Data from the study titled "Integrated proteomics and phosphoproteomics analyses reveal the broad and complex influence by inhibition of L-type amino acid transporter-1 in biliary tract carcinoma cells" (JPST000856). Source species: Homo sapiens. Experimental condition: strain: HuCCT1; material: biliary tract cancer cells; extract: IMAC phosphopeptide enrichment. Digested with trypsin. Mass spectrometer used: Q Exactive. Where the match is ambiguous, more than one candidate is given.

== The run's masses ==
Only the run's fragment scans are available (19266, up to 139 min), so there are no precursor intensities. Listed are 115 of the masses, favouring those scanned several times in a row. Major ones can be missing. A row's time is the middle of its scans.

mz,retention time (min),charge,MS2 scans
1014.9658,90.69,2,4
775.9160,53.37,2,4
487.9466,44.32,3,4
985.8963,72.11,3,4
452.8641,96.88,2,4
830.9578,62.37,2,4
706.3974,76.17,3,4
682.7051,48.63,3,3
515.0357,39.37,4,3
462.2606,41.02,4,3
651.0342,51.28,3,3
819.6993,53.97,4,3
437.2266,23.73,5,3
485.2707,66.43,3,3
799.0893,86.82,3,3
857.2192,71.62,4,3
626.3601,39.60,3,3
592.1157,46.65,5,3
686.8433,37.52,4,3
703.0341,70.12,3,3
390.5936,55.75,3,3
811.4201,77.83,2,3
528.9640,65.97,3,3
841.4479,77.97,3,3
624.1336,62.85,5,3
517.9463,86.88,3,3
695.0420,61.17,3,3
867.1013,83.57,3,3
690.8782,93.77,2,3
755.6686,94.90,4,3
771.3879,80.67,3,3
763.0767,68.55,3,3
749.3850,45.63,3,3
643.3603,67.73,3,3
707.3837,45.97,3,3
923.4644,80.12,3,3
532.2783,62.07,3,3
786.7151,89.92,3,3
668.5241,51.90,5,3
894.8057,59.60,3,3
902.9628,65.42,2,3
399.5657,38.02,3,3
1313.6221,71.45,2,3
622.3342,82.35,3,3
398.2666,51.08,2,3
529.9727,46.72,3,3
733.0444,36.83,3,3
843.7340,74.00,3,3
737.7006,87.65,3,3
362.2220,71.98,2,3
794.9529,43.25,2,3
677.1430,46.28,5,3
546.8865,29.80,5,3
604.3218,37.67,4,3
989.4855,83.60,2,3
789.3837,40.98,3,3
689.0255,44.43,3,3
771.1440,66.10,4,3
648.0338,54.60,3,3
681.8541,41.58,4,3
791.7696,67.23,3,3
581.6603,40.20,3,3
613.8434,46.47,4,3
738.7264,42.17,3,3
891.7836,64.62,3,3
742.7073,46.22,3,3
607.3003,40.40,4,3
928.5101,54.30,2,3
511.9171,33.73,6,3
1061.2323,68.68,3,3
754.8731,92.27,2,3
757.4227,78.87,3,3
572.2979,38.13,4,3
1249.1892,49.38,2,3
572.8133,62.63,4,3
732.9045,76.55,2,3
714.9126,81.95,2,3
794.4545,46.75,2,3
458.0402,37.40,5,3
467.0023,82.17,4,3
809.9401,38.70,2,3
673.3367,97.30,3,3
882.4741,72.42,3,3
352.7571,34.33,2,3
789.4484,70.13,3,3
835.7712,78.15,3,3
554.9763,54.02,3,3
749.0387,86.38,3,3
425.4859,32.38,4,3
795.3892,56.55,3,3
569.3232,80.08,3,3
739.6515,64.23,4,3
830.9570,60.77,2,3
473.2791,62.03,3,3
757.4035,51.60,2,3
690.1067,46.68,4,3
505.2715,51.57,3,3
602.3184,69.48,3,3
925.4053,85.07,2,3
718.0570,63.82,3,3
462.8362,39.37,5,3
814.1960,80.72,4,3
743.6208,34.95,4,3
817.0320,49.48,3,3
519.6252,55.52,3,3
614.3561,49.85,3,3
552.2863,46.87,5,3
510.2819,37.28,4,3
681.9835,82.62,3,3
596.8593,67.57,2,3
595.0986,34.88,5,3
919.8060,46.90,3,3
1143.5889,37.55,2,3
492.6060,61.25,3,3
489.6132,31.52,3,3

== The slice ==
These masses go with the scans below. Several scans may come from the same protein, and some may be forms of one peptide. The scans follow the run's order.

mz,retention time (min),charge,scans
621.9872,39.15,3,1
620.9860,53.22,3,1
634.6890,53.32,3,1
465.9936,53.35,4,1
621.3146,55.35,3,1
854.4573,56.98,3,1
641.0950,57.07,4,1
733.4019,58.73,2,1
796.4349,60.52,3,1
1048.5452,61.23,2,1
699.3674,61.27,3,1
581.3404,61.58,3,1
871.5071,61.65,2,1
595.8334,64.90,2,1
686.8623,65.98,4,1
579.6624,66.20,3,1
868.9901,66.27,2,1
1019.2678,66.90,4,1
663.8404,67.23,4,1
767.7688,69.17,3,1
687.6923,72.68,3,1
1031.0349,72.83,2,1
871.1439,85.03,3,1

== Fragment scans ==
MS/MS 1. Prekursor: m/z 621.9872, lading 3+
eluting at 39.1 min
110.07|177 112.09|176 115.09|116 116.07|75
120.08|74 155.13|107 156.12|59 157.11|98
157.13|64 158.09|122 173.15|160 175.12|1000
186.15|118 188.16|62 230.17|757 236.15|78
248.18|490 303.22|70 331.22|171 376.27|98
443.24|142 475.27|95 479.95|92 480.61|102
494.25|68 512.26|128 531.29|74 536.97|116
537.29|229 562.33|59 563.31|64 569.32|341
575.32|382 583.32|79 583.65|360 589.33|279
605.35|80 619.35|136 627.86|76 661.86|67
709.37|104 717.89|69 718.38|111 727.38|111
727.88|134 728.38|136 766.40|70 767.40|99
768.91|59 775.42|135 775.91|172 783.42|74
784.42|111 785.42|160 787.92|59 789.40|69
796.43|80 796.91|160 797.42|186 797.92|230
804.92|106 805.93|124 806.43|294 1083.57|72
Best candidate: (tmt)-TGSSFGK(tmt)NS(ph)ERR
Estimated confidence: fairly confident
Alternative assignments: none
Protein: U2 small nuclear ribonucleoprotein auxiliary factor 35 kDa subunit-related protein 1 (ZRSR2P1, Q15695) (or a close relative)
Matched peaks: 112.09 imm. R-NH3, 120.08 imm. F, 157.11 y(1)-H2O, 158.09 y(1)-NH3, 175.12 y(1), 230.17 whole tag, 303.22 a(1), 331.22 b(1), 475.27 b(3), 562.33 b(7)(2+), 589.33 prec-H3PO4(3+), 619.35 b(8)(2+), 709.37 b(5), 718.38 b(10)-H3PO4(2+), 766.40 b(6)

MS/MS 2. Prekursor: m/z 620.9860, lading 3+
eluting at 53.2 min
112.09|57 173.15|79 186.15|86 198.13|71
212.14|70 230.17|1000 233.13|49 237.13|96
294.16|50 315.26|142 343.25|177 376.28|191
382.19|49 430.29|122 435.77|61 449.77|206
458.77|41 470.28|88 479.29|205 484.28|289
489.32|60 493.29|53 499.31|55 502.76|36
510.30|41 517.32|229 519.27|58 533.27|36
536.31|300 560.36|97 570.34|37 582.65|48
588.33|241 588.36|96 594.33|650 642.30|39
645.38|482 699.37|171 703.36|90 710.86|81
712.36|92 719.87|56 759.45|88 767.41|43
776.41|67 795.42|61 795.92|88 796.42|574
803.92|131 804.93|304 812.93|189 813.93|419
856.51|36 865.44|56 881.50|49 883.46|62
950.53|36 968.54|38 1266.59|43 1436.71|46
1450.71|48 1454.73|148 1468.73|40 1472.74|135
Best candidate: (tmt)-LSSAGPRS(ph)PYC(cam)K(tmt)
Estimated confidence: confident
Alternative assignments: none
Protein: ATPase family AAA domain-containing protein 2 (ATAD2, Q6PL18)
Matched peaks: 112.09 imm. R-NH3, 230.17 whole tag, 315.26 a(1), 343.25 b(1), 376.28 y(1), 430.29 b(2), 449.77 b(7)(2+), 484.28 b(8)-H3PO4(2+), 489.32 a(3), 499.31 b(3)-H2O, 517.32 b(3), 533.27 b(8)(2+), 536.31 y(2), 570.34 b(4)-H2O, 588.33 prec-H3PO4(3+), 645.38 b(5), 699.37 y(3), 710.86 y(11)-H3PO4(2+), 796.42 y(4), 865.44 y(5)-H3PO4, 881.50 b(7)-NH3

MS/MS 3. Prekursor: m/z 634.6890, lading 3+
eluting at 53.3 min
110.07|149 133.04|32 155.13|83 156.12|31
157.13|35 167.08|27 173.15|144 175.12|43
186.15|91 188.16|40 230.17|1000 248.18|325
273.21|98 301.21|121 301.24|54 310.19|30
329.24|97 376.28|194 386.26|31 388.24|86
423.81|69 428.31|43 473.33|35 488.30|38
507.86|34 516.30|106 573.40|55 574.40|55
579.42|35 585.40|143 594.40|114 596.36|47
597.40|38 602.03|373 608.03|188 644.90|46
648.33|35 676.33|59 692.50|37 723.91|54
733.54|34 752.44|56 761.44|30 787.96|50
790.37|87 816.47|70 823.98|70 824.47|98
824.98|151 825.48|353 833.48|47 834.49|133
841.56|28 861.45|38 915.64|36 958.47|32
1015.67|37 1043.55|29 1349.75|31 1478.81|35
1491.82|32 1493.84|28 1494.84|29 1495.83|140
Best candidate: (tmt)-ASQC(cam)NVS(ph)LK(tmt)K(tmt)
Estimated confidence: confident
Alternative assignments: none
Protein: CTD small phosphatase-like protein (CTDSPL, O15194)
Matched peaks: 133.04 imm. C(cam), 230.17 whole tag, 273.21 a(1), 301.21 b(1), 376.28 y(1), 388.24 b(2), 423.81 y(3)(2+), 488.30 a(3), 507.86 y(5)-H3PO4(2+), 516.30 b(3), 602.03 prec-H3PO4(3+), 644.90 y(7)-H3PO4(2+), 648.33 a(4), 676.33 b(4), 733.54 y(2), 752.44 y(9)-H3PO4(2+), 790.37 b(5), 915.64 y(4)-H3PO4, 958.47 b(7)-H3PO4

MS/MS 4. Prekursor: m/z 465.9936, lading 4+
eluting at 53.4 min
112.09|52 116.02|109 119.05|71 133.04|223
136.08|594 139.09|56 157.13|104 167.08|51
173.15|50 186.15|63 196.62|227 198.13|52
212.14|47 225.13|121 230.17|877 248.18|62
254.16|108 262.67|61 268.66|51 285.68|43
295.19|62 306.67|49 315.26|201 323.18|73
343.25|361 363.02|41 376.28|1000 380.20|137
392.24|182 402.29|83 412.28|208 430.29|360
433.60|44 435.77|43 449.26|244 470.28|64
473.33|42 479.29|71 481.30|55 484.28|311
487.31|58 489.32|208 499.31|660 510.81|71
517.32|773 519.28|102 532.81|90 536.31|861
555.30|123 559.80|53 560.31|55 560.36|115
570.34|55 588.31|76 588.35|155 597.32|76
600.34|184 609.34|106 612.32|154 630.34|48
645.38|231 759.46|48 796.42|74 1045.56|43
The same neutral mass as scan 2, at another charge and at about the same time. The peaks in common include scan 2's b(1), b(2), b(3), b(5), y(1), y(2) and y(4).
Best candidate: (tmt)-LSSAGPRS(ph)PYC(cam)K(tmt)
Estimated confidence: confident
Alternative assignments: none
Protein: ATPase family AAA domain-containing protein 2 (ATAD2, Q6PL18)
Matched peaks: 112.09 imm. R-NH3, 133.04 imm. C(cam), 136.08 imm. Y, 230.17 whole tag, 254.16 internal PR, 268.66 y(2)(2+), 315.26 a(1), 343.25 b(1), 376.28 y(1), 402.29 a(2), 412.28 b(2)-H2O, 430.29 b(2), 484.28 b(8)-H3PO4(2+), 489.32 a(3), 499.31 b(3)-H2O, 517.32 b(3), 519.28 y(2)-NH3, 532.81 b(9)-H3PO4(2+), 536.31 y(2), 559.80 y(7)-H3PO4(2+), 560.31 y(7)-H3PO4(2+) iso1, 560.36 a(4), 570.34 b(4)-H2O, 588.31 y(8)-H3PO4(2+), 588.35 b(4), 645.38 b(5), 796.42 y(4)

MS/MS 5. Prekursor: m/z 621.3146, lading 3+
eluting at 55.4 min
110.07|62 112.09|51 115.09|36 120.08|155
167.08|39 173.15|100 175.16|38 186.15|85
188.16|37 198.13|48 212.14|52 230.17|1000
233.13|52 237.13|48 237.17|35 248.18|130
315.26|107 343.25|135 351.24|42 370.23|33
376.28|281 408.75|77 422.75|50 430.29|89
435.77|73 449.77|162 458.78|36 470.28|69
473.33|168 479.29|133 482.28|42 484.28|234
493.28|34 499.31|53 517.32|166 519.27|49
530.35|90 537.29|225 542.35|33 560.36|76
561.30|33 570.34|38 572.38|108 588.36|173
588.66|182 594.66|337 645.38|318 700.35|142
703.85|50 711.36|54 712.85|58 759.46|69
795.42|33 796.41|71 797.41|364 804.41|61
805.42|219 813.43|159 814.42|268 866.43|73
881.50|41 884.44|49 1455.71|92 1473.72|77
Best candidate: (tmt)-LSSAGPRS(ph)PYC(cam)K(tmt) via the M+1 peak
Estimated confidence: fairly confident
Alternative assignments: (tmt)-LSSAGPRSPY(ph)C(cam)K(tmt) via the M+1 peak [doubtful]
Protein: ATPase family AAA domain-containing protein 2 (ATAD2, Q6PL18)
Matched peaks (top candidate): 112.09 imm. R-NH3, 230.17 whole tag, 315.26 a(1), 343.25 b(1), 376.28 y(1), 430.29 b(2), 449.77 b(7)(2+), 484.28 b(8)-H3PO4(2+), 499.31 b(3)-H2O, 517.32 b(3), 560.36 a(4), 570.34 b(4)-H2O, 588.36 b(4), 645.38 b(5), 881.50 b(7)-NH3

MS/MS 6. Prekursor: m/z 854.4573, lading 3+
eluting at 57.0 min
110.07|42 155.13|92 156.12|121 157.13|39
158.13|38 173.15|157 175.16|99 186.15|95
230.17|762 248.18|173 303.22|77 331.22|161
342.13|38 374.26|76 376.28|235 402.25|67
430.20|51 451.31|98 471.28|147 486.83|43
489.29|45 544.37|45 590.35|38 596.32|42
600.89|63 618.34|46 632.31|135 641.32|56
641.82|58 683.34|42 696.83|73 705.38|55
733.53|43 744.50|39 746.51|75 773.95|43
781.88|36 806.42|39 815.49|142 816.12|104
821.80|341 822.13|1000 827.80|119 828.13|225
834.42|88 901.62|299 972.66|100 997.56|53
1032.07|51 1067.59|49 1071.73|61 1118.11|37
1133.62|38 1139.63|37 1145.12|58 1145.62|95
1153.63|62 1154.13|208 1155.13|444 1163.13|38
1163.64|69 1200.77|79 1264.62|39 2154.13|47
Best candidate: (tmt)-TASFS(ph)ESRADEVAPAK(tmt)K(tmt)
Estimated confidence: leaning
Alternative assignments: (tmt)-TAS(ph)FSESRADEVAPAK(tmt)K(tmt) [doubtful]
Protein: ATP-citrate synthase (ACLY, P53396)
Matched peaks (top candidate): 230.17 whole tag, 303.22 a(1), 331.22 b(1), 374.26 a(2), 376.28 y(1), 402.25 b(2), 430.20 internal SRAD, 451.31 y(4)(2+), 471.28 b(3)-H2O, 486.83 y(5)(2+), 489.29 b(3), 600.89 y(7)(2+), 618.34 b(4)-H2O, 632.31 b(10)-H3PO4(2+), 696.83 b(11)-H3PO4(2+), 705.38 b(5)-H3PO4, 733.53 y(2), 781.88 b(13)-H3PO4(2+), 815.49 y(11)(2+), 821.80 prec-H3PO4(3+), 834.42 b(6)-H3PO4, 901.62 y(4), 972.66 y(5), 1071.73 y(6), 1200.77 y(7)

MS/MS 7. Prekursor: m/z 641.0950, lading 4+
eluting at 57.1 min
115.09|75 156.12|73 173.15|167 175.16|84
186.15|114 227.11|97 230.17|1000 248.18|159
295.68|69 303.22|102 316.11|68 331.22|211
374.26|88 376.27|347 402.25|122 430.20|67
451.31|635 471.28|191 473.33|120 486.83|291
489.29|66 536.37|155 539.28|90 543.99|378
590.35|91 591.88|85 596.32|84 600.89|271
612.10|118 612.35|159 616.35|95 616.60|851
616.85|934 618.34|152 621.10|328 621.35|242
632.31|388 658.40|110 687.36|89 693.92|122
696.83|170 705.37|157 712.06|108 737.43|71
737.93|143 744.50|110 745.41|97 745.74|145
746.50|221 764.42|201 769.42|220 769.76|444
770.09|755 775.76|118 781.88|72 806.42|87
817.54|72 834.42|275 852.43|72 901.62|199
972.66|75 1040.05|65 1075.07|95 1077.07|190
Best candidate: (tmt)-TASFSES(ph)RADEVAPAK(tmt)K(tmt)
Estimated confidence: tentative
Alternative assignments: (tmt)-TASFS(ph)ESRADEVAPAK(tmt)K(tmt) [doubtful]; (tmt)-TAS(ph)FSESRADEVAPAK(tmt)K(tmt) [doubtful]
Protein: ATP-citrate synthase (ACLY, P53396)
Matched peaks (top candidate): 230.17 whole tag, 303.22 a(1), 316.11 internal ADE, 331.22 b(1), 374.26 a(2), 376.27 y(1), 402.25 b(2), 451.31 y(4)(2+), 471.28 b(3)-H2O, 486.83 y(5)(2+), 489.29 b(3), 536.37 y(6)(2+), 539.28 b(8)-H3PO4(2+), 591.88 y(7)-H2O(2+), 600.89 y(7)(2+), 616.60 prec-H3PO4(4+), 616.85 prec-H3PO4(4+) iso1, 618.34 b(4)-H2O, 632.31 b(10)-H3PO4(2+), 658.40 y(8)(2+), 693.92 y(9)(2+), 696.83 b(11)-H3PO4(2+), 705.37 b(5)-H2O, 781.88 b(13)-H3PO4(2+), 834.42 b(6)-H2O, 852.43 b(6), 901.62 y(4), 972.66 y(5)

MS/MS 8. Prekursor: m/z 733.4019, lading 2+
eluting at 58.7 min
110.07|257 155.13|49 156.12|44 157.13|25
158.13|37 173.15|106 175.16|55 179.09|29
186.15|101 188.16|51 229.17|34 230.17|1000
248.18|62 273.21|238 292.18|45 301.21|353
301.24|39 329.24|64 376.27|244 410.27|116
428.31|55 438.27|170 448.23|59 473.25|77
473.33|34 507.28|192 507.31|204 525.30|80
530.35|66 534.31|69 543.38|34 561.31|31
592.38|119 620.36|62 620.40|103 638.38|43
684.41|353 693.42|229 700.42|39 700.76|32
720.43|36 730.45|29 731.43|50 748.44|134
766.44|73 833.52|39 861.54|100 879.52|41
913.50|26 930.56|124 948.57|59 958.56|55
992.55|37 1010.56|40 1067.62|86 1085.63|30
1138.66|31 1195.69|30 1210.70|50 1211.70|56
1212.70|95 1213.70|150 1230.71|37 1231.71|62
Best candidate: (tmt)-AHS(ph)IQIMK(tmt)
Estimated confidence: confident
Alternative assignments: none
Protein: Large ribosomal subunit protein eL20 (RPL18A, Q02543)
Matched peaks: 110.07 imm. H, 230.17 whole tag, 273.21 a(1), 301.21 b(1), 376.27 y(1), 410.27 a(2), 438.27 b(2), 507.28 b(3)-H3PO4, 507.31 y(2), 534.31 y(7)-H3PO4(2+), 620.40 y(3), 684.41 prec-H3PO4(2+), 730.45 y(4)-H2O, 731.43 y(4)-NH3, 861.54 y(5), 930.56 y(6)-H3PO4, 992.55 b(7)-H3PO4, 1067.62 y(7)-H3PO4

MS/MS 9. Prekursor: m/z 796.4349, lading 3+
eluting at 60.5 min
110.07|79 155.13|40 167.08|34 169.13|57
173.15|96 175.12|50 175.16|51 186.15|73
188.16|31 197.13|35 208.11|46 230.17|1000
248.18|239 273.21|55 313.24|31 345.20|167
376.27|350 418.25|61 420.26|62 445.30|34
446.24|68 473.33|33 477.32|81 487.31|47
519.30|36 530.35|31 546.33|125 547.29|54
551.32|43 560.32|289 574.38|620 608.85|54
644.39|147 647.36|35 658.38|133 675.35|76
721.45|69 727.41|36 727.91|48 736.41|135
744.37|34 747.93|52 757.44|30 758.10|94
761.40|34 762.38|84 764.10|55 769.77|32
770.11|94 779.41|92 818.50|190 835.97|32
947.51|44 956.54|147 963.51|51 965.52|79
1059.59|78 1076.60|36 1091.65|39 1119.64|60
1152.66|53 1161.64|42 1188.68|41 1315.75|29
Best candidate: (tmt)-DTTQSK(tmt)PVSS(ph)PFPTK(tmt)
Estimated confidence: fairly confident
Alternative assignments: (tmt)-DTTQSK(tmt)PVS(ph)SPFPTK(tmt) [doubtful]
Protein: Nuclear pore complex protein Nup50 (NUP50, Q9UKX7)
Matched peaks (top candidate): 169.13 internal PV-CO, 197.13 internal PV, 230.17 whole tag, 345.20 b(1), 376.27 y(1), 418.25 a(2), 445.30 internal SK(tmt), 446.24 b(2), 477.32 y(2), 519.30 a(3), 547.29 b(3), 551.32 b(6)-H2O(2+), 560.32 b(6)(2+), 574.38 y(3), 608.85 b(7)(2+), 647.36 a(4), 658.38 b(8)(2+), 675.35 b(4), 721.45 y(4), 736.41 b(10)-H3PO4(2+), 744.37 b(5)-H2O, 762.38 b(5), 818.50 y(5), 1091.65 a(6), 1119.64 b(6), 1315.75 b(8)

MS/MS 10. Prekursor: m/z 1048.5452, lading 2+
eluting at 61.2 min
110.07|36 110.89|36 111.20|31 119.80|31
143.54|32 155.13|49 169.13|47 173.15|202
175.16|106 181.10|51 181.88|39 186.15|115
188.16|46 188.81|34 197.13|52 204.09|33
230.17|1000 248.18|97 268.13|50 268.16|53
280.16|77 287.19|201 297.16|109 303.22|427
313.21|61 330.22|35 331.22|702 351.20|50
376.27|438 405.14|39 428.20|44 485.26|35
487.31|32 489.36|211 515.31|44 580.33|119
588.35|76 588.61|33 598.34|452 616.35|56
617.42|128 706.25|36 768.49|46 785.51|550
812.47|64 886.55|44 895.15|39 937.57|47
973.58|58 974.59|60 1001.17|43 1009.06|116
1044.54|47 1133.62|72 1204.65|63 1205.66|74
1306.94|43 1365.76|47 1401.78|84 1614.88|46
Best candidate: (tmt)-TPST(ph)PVAC(cam)STPAQLK(tmt)
Estimated confidence: confident
Alternative assignments: none
Protein: ATPase family AAA domain-containing protein 2 (ATAD2, Q6PL18)
Matched peaks: 169.13 internal PV-CO, 197.13 internal PV, 230.17 whole tag, 268.16 internal PVA, 297.16 internal PAQ, 303.22 a(1), 331.22 b(1), 376.27 y(1), 428.20 internal PVAC(cam), 487.31 a(3), 489.36 y(2), 515.31 b(3), 598.34 b(4)-H3PO4, 617.42 y(3), 785.51 y(5), 886.55 y(6), 973.58 y(7), 974.59 y(7) iso1, 1133.62 y(8), 1204.65 y(9), 1205.66 y(9) iso1

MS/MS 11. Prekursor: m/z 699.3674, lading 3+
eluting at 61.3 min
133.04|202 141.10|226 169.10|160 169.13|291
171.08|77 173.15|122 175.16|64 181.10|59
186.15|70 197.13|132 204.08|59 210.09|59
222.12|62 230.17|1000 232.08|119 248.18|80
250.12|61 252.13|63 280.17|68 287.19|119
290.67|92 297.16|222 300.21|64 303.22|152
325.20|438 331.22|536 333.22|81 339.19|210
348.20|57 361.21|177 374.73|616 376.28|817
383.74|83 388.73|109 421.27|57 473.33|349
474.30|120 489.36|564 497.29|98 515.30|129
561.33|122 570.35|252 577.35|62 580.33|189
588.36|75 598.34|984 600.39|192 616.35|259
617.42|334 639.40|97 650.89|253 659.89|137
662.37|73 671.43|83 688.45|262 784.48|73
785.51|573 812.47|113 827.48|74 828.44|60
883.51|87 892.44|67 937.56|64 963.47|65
Same neutral mass as scan 10, in a different charge state and at about the same time. A modification may sit on another residue here, which would move the fragments between the two sites. Recurring here: scan 10's b(1), b(3), y(1), y(2), y(3) and y(5).
Best candidate: (tmt)-TPSTPVAC(cam)ST(ph)PAQLK(tmt)
Estimated confidence: tentative
Alternative assignments: (tmt)-TPSTPVAC(cam)S(ph)TPAQLK(tmt) [doubtful]; (tmt)-TPST(ph)PVAC(cam)STPAQLK(tmt) [doubtful]
Protein: ATPase family AAA domain-containing protein 2 (ATAD2, Q6PL18)
Matched peaks (top candidate): 133.04 imm. C(cam), 141.10 internal PA-CO, 169.10 internal PA, 169.13 internal PV-CO, 197.13 internal PV, 204.08 internal AC(cam)-CO, 230.17 whole tag, 232.08 internal AC(cam), 297.16 internal PAQ, 303.22 a(1), 331.22 b(1), 376.28 y(1), 489.36 y(2), 497.29 b(3)-H2O, 515.30 b(3), 588.36 a(4), 598.34 b(4)-H2O, 600.39 y(3)-NH3, 616.35 b(4), 617.42 y(3), 671.43 y(4)-NH3, 688.45 y(4), 784.48 a(6), 785.51 y(5), 812.47 b(6), 883.51 b(7)

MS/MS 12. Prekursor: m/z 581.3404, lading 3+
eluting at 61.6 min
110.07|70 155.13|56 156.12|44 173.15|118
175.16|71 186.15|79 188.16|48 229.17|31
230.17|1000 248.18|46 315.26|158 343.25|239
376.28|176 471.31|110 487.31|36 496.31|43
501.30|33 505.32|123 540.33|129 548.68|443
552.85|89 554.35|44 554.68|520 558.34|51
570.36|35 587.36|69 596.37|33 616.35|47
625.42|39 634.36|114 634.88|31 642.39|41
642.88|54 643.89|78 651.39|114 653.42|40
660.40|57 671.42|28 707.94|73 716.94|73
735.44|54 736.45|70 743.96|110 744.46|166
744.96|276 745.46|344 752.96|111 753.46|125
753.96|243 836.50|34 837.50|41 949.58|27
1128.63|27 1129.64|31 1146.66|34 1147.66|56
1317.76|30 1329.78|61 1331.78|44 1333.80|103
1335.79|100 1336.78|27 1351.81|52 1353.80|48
Best candidate: (tmt)-IQS(ph)IK(tmt)EEK(tmt)
Estimated confidence: fairly confident
Alternative assignments: (tmt)-LQS(ph)IK(tmt)EEK(tmt) [doubtful]
Protein: Unconventional myosin-IXb (MYO9B, Q13459) (or a close relative)
Matched peaks (top candidate): 230.17 whole tag, 315.26 a(1), 343.25 b(1), 376.28 y(1), 471.31 b(2), 487.31 y(2)-H2O, 496.31 y(4)(2+), 505.32 y(2), 540.33 b(3)-H3PO4, 548.68 prec-H3PO4(3+), 552.85 y(5)(2+), 570.36 b(6)-H3PO4(2+), 587.36 y(6)-H3PO4(2+), 616.35 y(3)-H2O, 634.36 y(3), 634.88 b(7)-H3PO4(2+), 651.39 y(7)-H3PO4(2+), 653.42 b(4)-H3PO4

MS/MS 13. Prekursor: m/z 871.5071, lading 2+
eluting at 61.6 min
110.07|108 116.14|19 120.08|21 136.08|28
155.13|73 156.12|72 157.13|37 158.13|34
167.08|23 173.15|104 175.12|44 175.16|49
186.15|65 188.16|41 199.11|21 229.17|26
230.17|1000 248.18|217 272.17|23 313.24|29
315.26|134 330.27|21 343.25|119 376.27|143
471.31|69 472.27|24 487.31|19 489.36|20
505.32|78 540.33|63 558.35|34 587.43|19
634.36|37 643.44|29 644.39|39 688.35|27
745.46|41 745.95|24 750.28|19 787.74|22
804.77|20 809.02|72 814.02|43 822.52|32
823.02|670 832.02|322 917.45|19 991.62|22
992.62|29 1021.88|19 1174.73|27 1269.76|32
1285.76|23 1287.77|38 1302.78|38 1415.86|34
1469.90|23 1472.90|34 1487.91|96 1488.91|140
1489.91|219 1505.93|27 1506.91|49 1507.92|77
Same neutral mass as scan 12, in a different charge state and at about the same time. Shared peaks include scan 12's b(1), b(2), y(1), y(2) and y(3).
Best candidate: (tmt)-IQS(ph)IK(tmt)EEK(tmt)
Estimated confidence: fairly confident
Alternative assignments: (tmt)-LQS(ph)IK(tmt)EEK(tmt) [doubtful]
Protein: Unconventional myosin-IXb (MYO9B, Q13459) (or a close relative)
Matched peaks (top candidate): 230.17 whole tag, 315.26 a(1), 343.25 b(1), 376.27 y(1), 471.31 b(2), 487.31 y(2)-H2O, 505.32 y(2), 540.33 b(3)-H3PO4, 634.36 y(3), 822.52 prec-H3PO4(2+), 991.62 y(4)

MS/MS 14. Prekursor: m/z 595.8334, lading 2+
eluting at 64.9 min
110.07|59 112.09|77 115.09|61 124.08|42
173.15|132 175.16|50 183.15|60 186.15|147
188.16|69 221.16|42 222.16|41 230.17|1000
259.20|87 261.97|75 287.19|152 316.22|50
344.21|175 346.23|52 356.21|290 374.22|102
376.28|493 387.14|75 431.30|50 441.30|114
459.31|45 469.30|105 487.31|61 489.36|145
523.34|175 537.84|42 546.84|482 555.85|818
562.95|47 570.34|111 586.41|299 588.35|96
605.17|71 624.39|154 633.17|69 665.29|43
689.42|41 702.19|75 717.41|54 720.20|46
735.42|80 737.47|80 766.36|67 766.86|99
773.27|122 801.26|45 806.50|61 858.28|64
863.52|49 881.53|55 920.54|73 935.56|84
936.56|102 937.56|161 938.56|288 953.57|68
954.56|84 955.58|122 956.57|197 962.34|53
Best candidate: (tmt)-GS(ph)LPPRVR
Estimated confidence: tentative
Alternative assignments: none
Protein: PWWP domain-containing protein 2A (PWWP2A, Q96N64), if the peptide is right
Matched peaks: 112.09 imm. R-NH3, 230.17 whole tag, 259.20 a(1), 287.19 b(1), 356.21 b(2)-H3PO4, 469.30 b(3)-H3PO4, 546.84 prec-H3PO4(2+), 624.39 y(5), 737.47 y(6), 806.50 y(7)-H3PO4

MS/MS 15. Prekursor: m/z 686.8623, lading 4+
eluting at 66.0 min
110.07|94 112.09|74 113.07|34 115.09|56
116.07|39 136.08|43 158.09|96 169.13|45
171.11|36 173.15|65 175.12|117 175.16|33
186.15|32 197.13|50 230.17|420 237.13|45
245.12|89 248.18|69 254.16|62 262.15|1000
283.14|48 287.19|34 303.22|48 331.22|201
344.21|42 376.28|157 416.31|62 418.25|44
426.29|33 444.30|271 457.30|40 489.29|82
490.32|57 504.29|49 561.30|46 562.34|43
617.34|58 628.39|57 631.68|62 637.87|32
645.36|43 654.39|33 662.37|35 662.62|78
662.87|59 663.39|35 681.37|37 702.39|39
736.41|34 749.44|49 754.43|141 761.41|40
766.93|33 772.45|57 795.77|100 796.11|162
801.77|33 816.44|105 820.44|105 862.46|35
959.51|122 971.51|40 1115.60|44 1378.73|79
Best candidate: (tmt)-TLPSGS(ph)PRPGQLERPTSLALDSR
Estimated confidence: confident
Alternative assignments: none
Protein: Unconventional myosin-IXb (MYO9B, Q13459)
Matched peaks: 112.09 imm. R-NH3, 158.09 y(1)-NH3, 175.12 y(1), 230.17 whole tag, 245.12 y(2)-NH3, 254.16 internal PR, 262.15 y(2), 283.14 internal PGQ, 303.22 a(1), 331.22 b(1), 416.31 a(2), 426.29 b(2)-H2O, 444.30 b(2), 504.29 b(8)-H3PO4(2+), 561.30 y(5), 628.39 b(4), 631.68 y(17)(3+), 645.36 b(11)-H3PO4(2+), 662.37 prec-H3PO4(4+), 662.62 prec-H3PO4(4+) iso1, 662.87 prec-H3PO4(4+) iso2, 681.37 internal PGQLER, 754.43 b(6)-H3PO4, 761.41 y(7), 820.44 y(15)(2+), 862.46 y(8), 959.51 y(9)

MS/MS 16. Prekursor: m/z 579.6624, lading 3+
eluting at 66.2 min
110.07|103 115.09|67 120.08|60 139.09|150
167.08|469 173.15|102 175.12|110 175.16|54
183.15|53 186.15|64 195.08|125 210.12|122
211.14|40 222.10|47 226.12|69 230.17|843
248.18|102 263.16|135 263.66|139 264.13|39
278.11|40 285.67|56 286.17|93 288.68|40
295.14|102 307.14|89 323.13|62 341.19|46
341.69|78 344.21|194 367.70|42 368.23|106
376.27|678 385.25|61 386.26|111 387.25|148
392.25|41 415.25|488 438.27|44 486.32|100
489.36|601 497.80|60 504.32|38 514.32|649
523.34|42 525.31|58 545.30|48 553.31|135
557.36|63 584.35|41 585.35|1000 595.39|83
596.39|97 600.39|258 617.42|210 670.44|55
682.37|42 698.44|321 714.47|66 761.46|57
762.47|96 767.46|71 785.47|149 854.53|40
Best candidate: (tmt)-NAVALSAS(ph)PQLK(tmt)
Estimated confidence: confident
Alternative assignments: none
Protein: DNA topoisomerase 2-binding protein 1 (TOPBP1, Q92547)
Matched peaks: 226.12 internal PQ, 230.17 whole tag, 344.21 b(1), 376.27 y(1), 387.25 a(2), 392.25 y(5)-H3PO4(2+), 415.25 b(2), 486.32 a(3), 489.36 y(2), 514.32 b(3), 557.36 a(4), 585.35 b(4), 600.39 y(3)-NH3, 617.42 y(3), 670.44 a(5), 698.44 b(5), 714.47 y(4), 767.46 b(6)-H2O, 785.47 b(6), 854.53 y(6)-H3PO4

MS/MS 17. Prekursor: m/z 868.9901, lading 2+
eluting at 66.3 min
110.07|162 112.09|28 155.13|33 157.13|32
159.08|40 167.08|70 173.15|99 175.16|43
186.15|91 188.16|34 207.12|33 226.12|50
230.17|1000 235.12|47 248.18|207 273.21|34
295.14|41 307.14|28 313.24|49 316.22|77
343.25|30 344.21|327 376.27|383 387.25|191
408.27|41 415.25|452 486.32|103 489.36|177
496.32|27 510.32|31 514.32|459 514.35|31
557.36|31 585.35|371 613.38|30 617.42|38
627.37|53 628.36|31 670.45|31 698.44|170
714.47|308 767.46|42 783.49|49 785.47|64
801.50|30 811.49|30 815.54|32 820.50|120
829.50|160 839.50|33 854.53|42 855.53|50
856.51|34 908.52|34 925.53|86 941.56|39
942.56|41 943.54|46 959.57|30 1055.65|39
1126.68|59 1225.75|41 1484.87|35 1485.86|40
Same neutral mass as scan 16, at another charge and at about the same time. Recurring here: scan 16's b(3), b(4), b(5), b(6), y(1), y(2), y(3) and y(4).
Best candidate: (tmt)-NAVALSAS(ph)PQLK(tmt)
Estimated confidence: confident
Alternative assignments: none
Protein: DNA topoisomerase 2-binding protein 1 (TOPBP1, Q92547)
Matched peaks: 159.08 internal SA, 226.12 internal PQ, 230.17 whole tag, 316.22 a(1), 344.21 b(1), 376.27 y(1), 387.25 a(2), 415.25 b(2), 486.32 a(3), 489.36 y(2), 514.32 b(3), 557.36 a(4), 585.35 b(4), 617.42 y(3), 670.45 a(5), 698.44 b(5), 714.47 y(4), 767.46 b(6)-H2O, 783.49 y(5)-H3PO4, 785.47 b(6), 854.53 y(6)-H3PO4, 856.51 b(7), 925.53 b(8)-H3PO4, 941.56 y(7)-H3PO4, 942.56 y(7)-H3PO4 iso1

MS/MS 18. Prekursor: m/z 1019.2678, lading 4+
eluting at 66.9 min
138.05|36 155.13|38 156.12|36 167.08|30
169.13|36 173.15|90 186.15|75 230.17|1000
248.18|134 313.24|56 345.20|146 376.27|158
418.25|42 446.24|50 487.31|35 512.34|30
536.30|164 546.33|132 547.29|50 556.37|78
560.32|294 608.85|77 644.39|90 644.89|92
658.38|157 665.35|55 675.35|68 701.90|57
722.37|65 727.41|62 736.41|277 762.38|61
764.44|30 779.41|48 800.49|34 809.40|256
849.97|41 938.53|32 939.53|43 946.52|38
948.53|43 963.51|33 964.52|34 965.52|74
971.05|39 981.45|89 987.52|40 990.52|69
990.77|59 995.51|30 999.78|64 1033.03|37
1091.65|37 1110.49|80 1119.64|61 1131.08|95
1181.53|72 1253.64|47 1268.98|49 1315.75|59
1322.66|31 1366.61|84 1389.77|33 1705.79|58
Against scan 9, this peptide measures about 1686.76 Da heavier. Recurring here: scan 9's b(4), b(5), b(6), b(6)(2+), b(7)(2+), b(8), b(8)(2+) and y(1).
Best candidate: (tmt)-DTTQSK(tmt)PVSS(ph)PFPTK(tmt)PLEGQAEGDSGEC(cam)K(tmt)
Estimated confidence: fairly confident
Alternative assignments: none
Protein: Nuclear pore complex protein Nup50 (NUP50, Q9UKX7)
Matched peaks: 230.17 whole tag, 345.20 b(1), 376.27 y(1), 418.25 a(2), 446.24 b(2), 536.30 y(2), 547.29 b(3), 556.37 internal PTK(tmt), 560.32 b(6)(2+), 608.85 b(7)(2+), 658.38 b(8)(2+), 665.35 y(3), 675.35 b(4), 701.90 b(9)(2+), 722.37 y(4), 736.41 b(10)-H3PO4(2+), 762.38 b(5), 800.49 internal PFPTK(tmt), 809.40 y(5), 981.45 y(7), 1110.49 y(8), 1119.64 b(6), 1131.08 y(17)(2+), 1181.53 y(9), 1315.75 b(8), 1366.61 y(11), 1705.79 y(14)

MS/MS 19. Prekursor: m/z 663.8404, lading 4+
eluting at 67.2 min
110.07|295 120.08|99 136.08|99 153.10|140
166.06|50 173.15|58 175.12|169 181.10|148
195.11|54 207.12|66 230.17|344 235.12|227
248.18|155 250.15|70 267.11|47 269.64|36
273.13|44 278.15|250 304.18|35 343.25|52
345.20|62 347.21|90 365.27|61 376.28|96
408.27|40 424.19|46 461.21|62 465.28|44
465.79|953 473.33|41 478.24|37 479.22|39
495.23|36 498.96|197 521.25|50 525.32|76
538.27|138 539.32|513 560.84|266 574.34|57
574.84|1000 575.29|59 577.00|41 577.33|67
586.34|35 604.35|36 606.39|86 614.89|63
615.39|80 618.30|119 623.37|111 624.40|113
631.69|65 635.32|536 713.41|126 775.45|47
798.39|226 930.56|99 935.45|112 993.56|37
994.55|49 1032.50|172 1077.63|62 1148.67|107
Best candidate: (tmt)-DK(tmt)LDFAPPT(ph)PPHYPPHER
Estimated confidence: confident
Alternative assignments: none
Protein: Dynein axonemal assembly factor 5 (DNAAF5, Q86Y56)
Matched peaks: 110.07 imm. H, 120.08 imm. F, 136.08 imm. Y, 175.12 y(1), 195.11 internal PP, 207.12 internal PH-CO, 230.17 whole tag, 235.12 internal PH, 267.11 internal HE, 269.64 y(4)(2+), 345.20 b(1), 408.27 b(3)(2+), 424.19 y(3)-NH3, 461.21 internal PPHE, 465.79 b(4)(2+), 495.23 internal PPHY, 521.25 y(4)-NH3, 538.27 y(4), 539.32 b(5)(2+), 574.84 b(6)(2+), 618.30 y(5)-NH3, 623.37 b(7)(2+), 635.32 y(5), 713.41 b(9)-H3PO4(2+), 798.39 y(6), 930.56 b(4), 935.45 y(7), 1032.50 y(8), 1077.63 b(5), 1148.67 b(6)

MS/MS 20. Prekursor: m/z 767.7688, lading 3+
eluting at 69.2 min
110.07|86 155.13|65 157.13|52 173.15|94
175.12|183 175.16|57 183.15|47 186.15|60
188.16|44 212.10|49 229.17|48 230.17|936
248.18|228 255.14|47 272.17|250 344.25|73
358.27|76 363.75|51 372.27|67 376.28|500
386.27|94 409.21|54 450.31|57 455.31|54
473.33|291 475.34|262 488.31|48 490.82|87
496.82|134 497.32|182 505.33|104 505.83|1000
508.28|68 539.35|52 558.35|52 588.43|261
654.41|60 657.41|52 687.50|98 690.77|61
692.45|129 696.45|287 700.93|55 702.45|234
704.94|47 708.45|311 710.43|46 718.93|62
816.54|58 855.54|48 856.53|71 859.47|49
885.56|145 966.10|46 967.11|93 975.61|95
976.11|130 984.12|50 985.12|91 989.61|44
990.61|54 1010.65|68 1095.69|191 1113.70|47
Best candidate: (tmt)-RK(tmt)PST(ph)PLS(ph)EVIVK(tmt)
Estimated confidence: tentative
Alternative assignments: (tmt)-RK(tmt)PS(ph)TPLS(ph)EVIVK(tmt) [tentative]
Protein: DNA topoisomerase 2-binding protein 1 (TOPBP1, Q92547)
Matched peaks (top candidate): 230.17 whole tag, 344.25 y(4)(2+), 363.75 b(2)-NH3(2+), 372.27 b(2)(2+), 376.28 y(1), 386.27 b(1), 455.31 b(4)-H2O(2+), 475.34 y(2), 505.83 b(5)-H3PO4(2+), 588.43 y(3), 687.50 y(4), 816.54 y(5), 885.56 y(6)-H3PO4, 1010.65 b(5)-H3PO4, 1095.69 y(8)-H3PO4

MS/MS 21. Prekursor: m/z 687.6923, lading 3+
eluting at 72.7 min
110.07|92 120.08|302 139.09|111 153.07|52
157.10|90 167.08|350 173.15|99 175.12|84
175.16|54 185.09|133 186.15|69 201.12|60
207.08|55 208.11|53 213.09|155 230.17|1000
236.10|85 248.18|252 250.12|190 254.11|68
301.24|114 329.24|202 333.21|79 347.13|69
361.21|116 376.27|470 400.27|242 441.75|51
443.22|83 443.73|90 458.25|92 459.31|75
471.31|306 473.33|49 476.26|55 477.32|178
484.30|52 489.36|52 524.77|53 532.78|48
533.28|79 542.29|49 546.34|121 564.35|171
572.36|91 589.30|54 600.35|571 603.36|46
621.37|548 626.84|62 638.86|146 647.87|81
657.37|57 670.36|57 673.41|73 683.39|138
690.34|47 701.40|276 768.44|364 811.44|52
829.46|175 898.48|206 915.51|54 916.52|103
Best candidate: (tmt)-VAAETQS(ph)PSLFGSTK(tmt)
Estimated confidence: fairly confident
Alternative assignments: (tmt)-VAAETQSPS(ph)LFGSTK(tmt) [doubtful]
Protein: Nuclear pore complex protein Nup50 (NUP50, Q9UKX7)
Matched peaks (top candidate): 120.08 imm. F, 157.10 internal PS-CO, 167.08 internal PS-H2O, 185.09 internal PS, 201.12 internal SL, 230.17 whole tag, 301.24 a(1), 329.24 b(1), 376.27 y(1), 400.27 b(2), 459.31 y(2)-H2O, 471.31 b(3), 477.32 y(2), 546.34 y(3)-H2O, 564.35 y(3), 572.36 a(4), 589.30 internal PSLFGS, 600.35 b(4), 603.36 y(4)-H2O, 621.37 y(4), 673.41 a(5), 683.39 b(5)-H2O, 701.40 b(5), 768.44 y(5), 811.44 b(6)-H2O, 829.46 b(6), 898.48 b(7)-H3PO4

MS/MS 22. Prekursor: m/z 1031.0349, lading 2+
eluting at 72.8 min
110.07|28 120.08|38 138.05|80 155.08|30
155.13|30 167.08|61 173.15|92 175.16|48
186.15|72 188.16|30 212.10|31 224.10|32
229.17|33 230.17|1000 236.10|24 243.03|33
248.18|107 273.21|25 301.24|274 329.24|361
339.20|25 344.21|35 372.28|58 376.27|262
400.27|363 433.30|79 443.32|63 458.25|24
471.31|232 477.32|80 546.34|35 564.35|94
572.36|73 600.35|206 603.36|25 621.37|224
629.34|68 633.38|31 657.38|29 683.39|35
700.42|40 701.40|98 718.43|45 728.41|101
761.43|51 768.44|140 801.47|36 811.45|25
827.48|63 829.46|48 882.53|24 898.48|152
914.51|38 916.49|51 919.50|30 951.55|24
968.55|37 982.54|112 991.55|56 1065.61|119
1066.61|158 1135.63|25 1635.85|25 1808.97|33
Same neutral mass as scan 21, in a different charge state and at about the same time. Recurring here: that scan's b(4), b(5), b(6), y(1), y(2), y(3), y(4) and y(5).
Best candidate: (tmt)-VAAETQS(ph)PSLFGSTK(tmt)
Estimated confidence: confident
Alternative assignments: none
Protein: Nuclear pore complex protein Nup50 (NUP50, Q9UKX7)
Matched peaks: 120.08 imm. F, 230.17 whole tag, 301.24 a(1), 329.24 b(1), 372.28 a(2), 376.27 y(1), 400.27 b(2), 443.32 a(3), 471.31 b(3), 477.32 y(2), 546.34 y(3)-H2O, 564.35 y(3), 572.36 a(4), 600.35 b(4), 603.36 y(4)-H2O, 621.37 y(4), 683.39 b(5)-H2O, 701.40 b(5), 768.44 y(5), 811.45 b(6)-H2O, 829.46 b(6), 898.48 b(7)-H3PO4, 968.55 y(7), 1065.61 y(8), 1066.61 y(8) iso1

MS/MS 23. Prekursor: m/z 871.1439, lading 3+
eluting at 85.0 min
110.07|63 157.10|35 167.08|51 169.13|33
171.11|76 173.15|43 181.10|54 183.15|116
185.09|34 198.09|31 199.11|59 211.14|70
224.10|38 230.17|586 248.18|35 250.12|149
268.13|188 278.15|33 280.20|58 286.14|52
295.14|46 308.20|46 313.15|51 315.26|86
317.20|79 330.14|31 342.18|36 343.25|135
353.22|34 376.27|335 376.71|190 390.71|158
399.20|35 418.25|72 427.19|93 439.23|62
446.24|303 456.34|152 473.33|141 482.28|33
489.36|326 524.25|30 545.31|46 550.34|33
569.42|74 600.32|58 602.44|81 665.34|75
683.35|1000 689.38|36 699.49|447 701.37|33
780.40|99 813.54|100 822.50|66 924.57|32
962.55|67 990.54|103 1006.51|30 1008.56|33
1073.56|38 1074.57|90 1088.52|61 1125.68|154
Best candidate: (tmt)-SEPGT(ph)PPLPTSLPSQNPILK(tmt)
Estimated confidence: confident
Alternative assignments: none
Protein: Serrate RNA effector molecule homolog (SRRT, Q9BXP5)
Matched peaks: 157.10 internal PS-CO, 167.08 internal PS-H2O, 171.11 internal PT-CO, 181.10 internal PT-H2O, 183.15 internal PL-CO, 185.09 internal PS, 199.11 internal PT, 211.14 internal PL, 230.17 whole tag, 268.13 internal PTS-H2O, 286.14 internal PTS, 295.14 internal PSQ-H2O, 308.20 internal PPL, 313.15 internal PSQ, 317.20 b(1), 330.14 internal SQN, 376.27 y(1), 418.25 a(2), 427.19 internal PSQN, 446.24 b(2), 489.36 y(2), 524.25 internal PSQNP, 600.32 b(4), 602.44 y(3), 683.35 b(5)-H3PO4, 699.49 y(4), 780.40 b(6)-H3PO4, 813.54 y(5), 924.57 y(6)-NH3, 990.54 b(8)-H3PO4, 1088.52 b(8), 1125.68 y(8)

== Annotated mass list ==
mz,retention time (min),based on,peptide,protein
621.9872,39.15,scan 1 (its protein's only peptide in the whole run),(tmt)-TGSSFGK(tmt)NS(ph)ERR,ZRSR2P1 (or a close relative) (rests on one peptide)
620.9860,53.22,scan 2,(tmt)-LSSAGPRS(ph)PYC(cam)K(tmt),ATAD2
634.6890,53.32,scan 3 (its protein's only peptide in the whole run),(tmt)-ASQC(cam)NVS(ph)LK(tmt)K(tmt),CTDSPL (rests on one peptide)
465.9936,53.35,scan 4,(tmt)-LSSAGPRS(ph)PYC(cam)K(tmt),ATAD2
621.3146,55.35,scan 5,(tmt)-LSSAGPRS(ph)PYC(cam)K(tmt) via the M+1 peak (site uncertain),ATAD2
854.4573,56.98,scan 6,(tmt)-TASFS(ph)ESRADEVAPAK(tmt)K(tmt) (site uncertain),ACLY
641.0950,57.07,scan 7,(tmt)-TASFSES(ph)RADEVAPAK(tmt)K(tmt) (site uncertain),ACLY
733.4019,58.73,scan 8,(tmt)-AHS(ph)IQIMK(tmt),RPL18A
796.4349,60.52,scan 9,(tmt)-DTTQSK(tmt)PVSS(ph)PFPTK(tmt) (site uncertain),NUP50
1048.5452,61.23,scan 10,(tmt)-TPST(ph)PVAC(cam)STPAQLK(tmt),ATAD2
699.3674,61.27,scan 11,(tmt)-TPSTPVAC(cam)ST(ph)PAQLK(tmt) (site uncertain),ATAD2
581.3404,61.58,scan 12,(tmt)-IQS(ph)IK(tmt)EEK(tmt),MYO9B (or a close relative)
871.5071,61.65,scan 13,(tmt)-IQS(ph)IK(tmt)EEK(tmt),MYO9B (or a close relative)
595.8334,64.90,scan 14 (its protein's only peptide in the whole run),(tmt)-GS(ph)LPPRVR (uncertain),"PWWP2A, if the peptide is right (rests on one peptide)"
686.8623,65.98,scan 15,(tmt)-TLPSGS(ph)PRPGQLERPTSLALDSR,MYO9B
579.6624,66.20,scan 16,(tmt)-NAVALSAS(ph)PQLK(tmt),TOPBP1
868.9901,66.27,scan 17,(tmt)-NAVALSAS(ph)PQLK(tmt),TOPBP1
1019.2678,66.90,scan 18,(tmt)-DTTQSK(tmt)PVSS(ph)PFPTK(tmt)PLEGQAEGDSGEC(cam)K(tmt),NUP50
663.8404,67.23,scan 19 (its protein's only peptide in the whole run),(tmt)-DK(tmt)LDFAPPT(ph)PPHYPPHER,DNAAF5 (rests on one peptide)
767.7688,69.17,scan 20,(tmt)-RK(tmt)PST(ph)PLS(ph)EVIVK(tmt) (site uncertain),TOPBP1
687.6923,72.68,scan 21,(tmt)-VAAETQS(ph)PSLFGSTK(tmt) (site uncertain),NUP50
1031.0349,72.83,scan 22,(tmt)-VAAETQS(ph)PSLFGSTK(tmt),NUP50
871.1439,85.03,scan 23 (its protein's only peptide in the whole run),(tmt)-SEPGT(ph)PPLPTSLPSQNPILK(tmt),SRRT (rests on one peptide)

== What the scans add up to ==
- Scans 2, 4, 5, 10 and 11: 2 peptides of ATPase family AAA domain-containing protein 2 (ATAD2, Q6PL18). These scans cover residues 335-346 and 1149-1163 of its 1390 residues.
- Scans 9, 18, 21 and 22: 3 peptides of Nuclear pore complex protein Nup50 (NUP50, Q9UKX7). These scans cover residues 215-229 and 306-334 of its 468 residues.
- Scans 12, 13 and 15: 2 peptides of Unconventional myosin-IXb (MYO9B, Q13459). These scans cover residues 1237-1259 and 1970-1977 of its 2157 residues. 1 of the peptides could also come from a close relative.
- Scans 16, 17 and 20: 2 peptides of DNA topoisomerase 2-binding protein 1 (TOPBP1, Q92547). These scans cover residues 857-869 and 881-892 of its 1522 residues.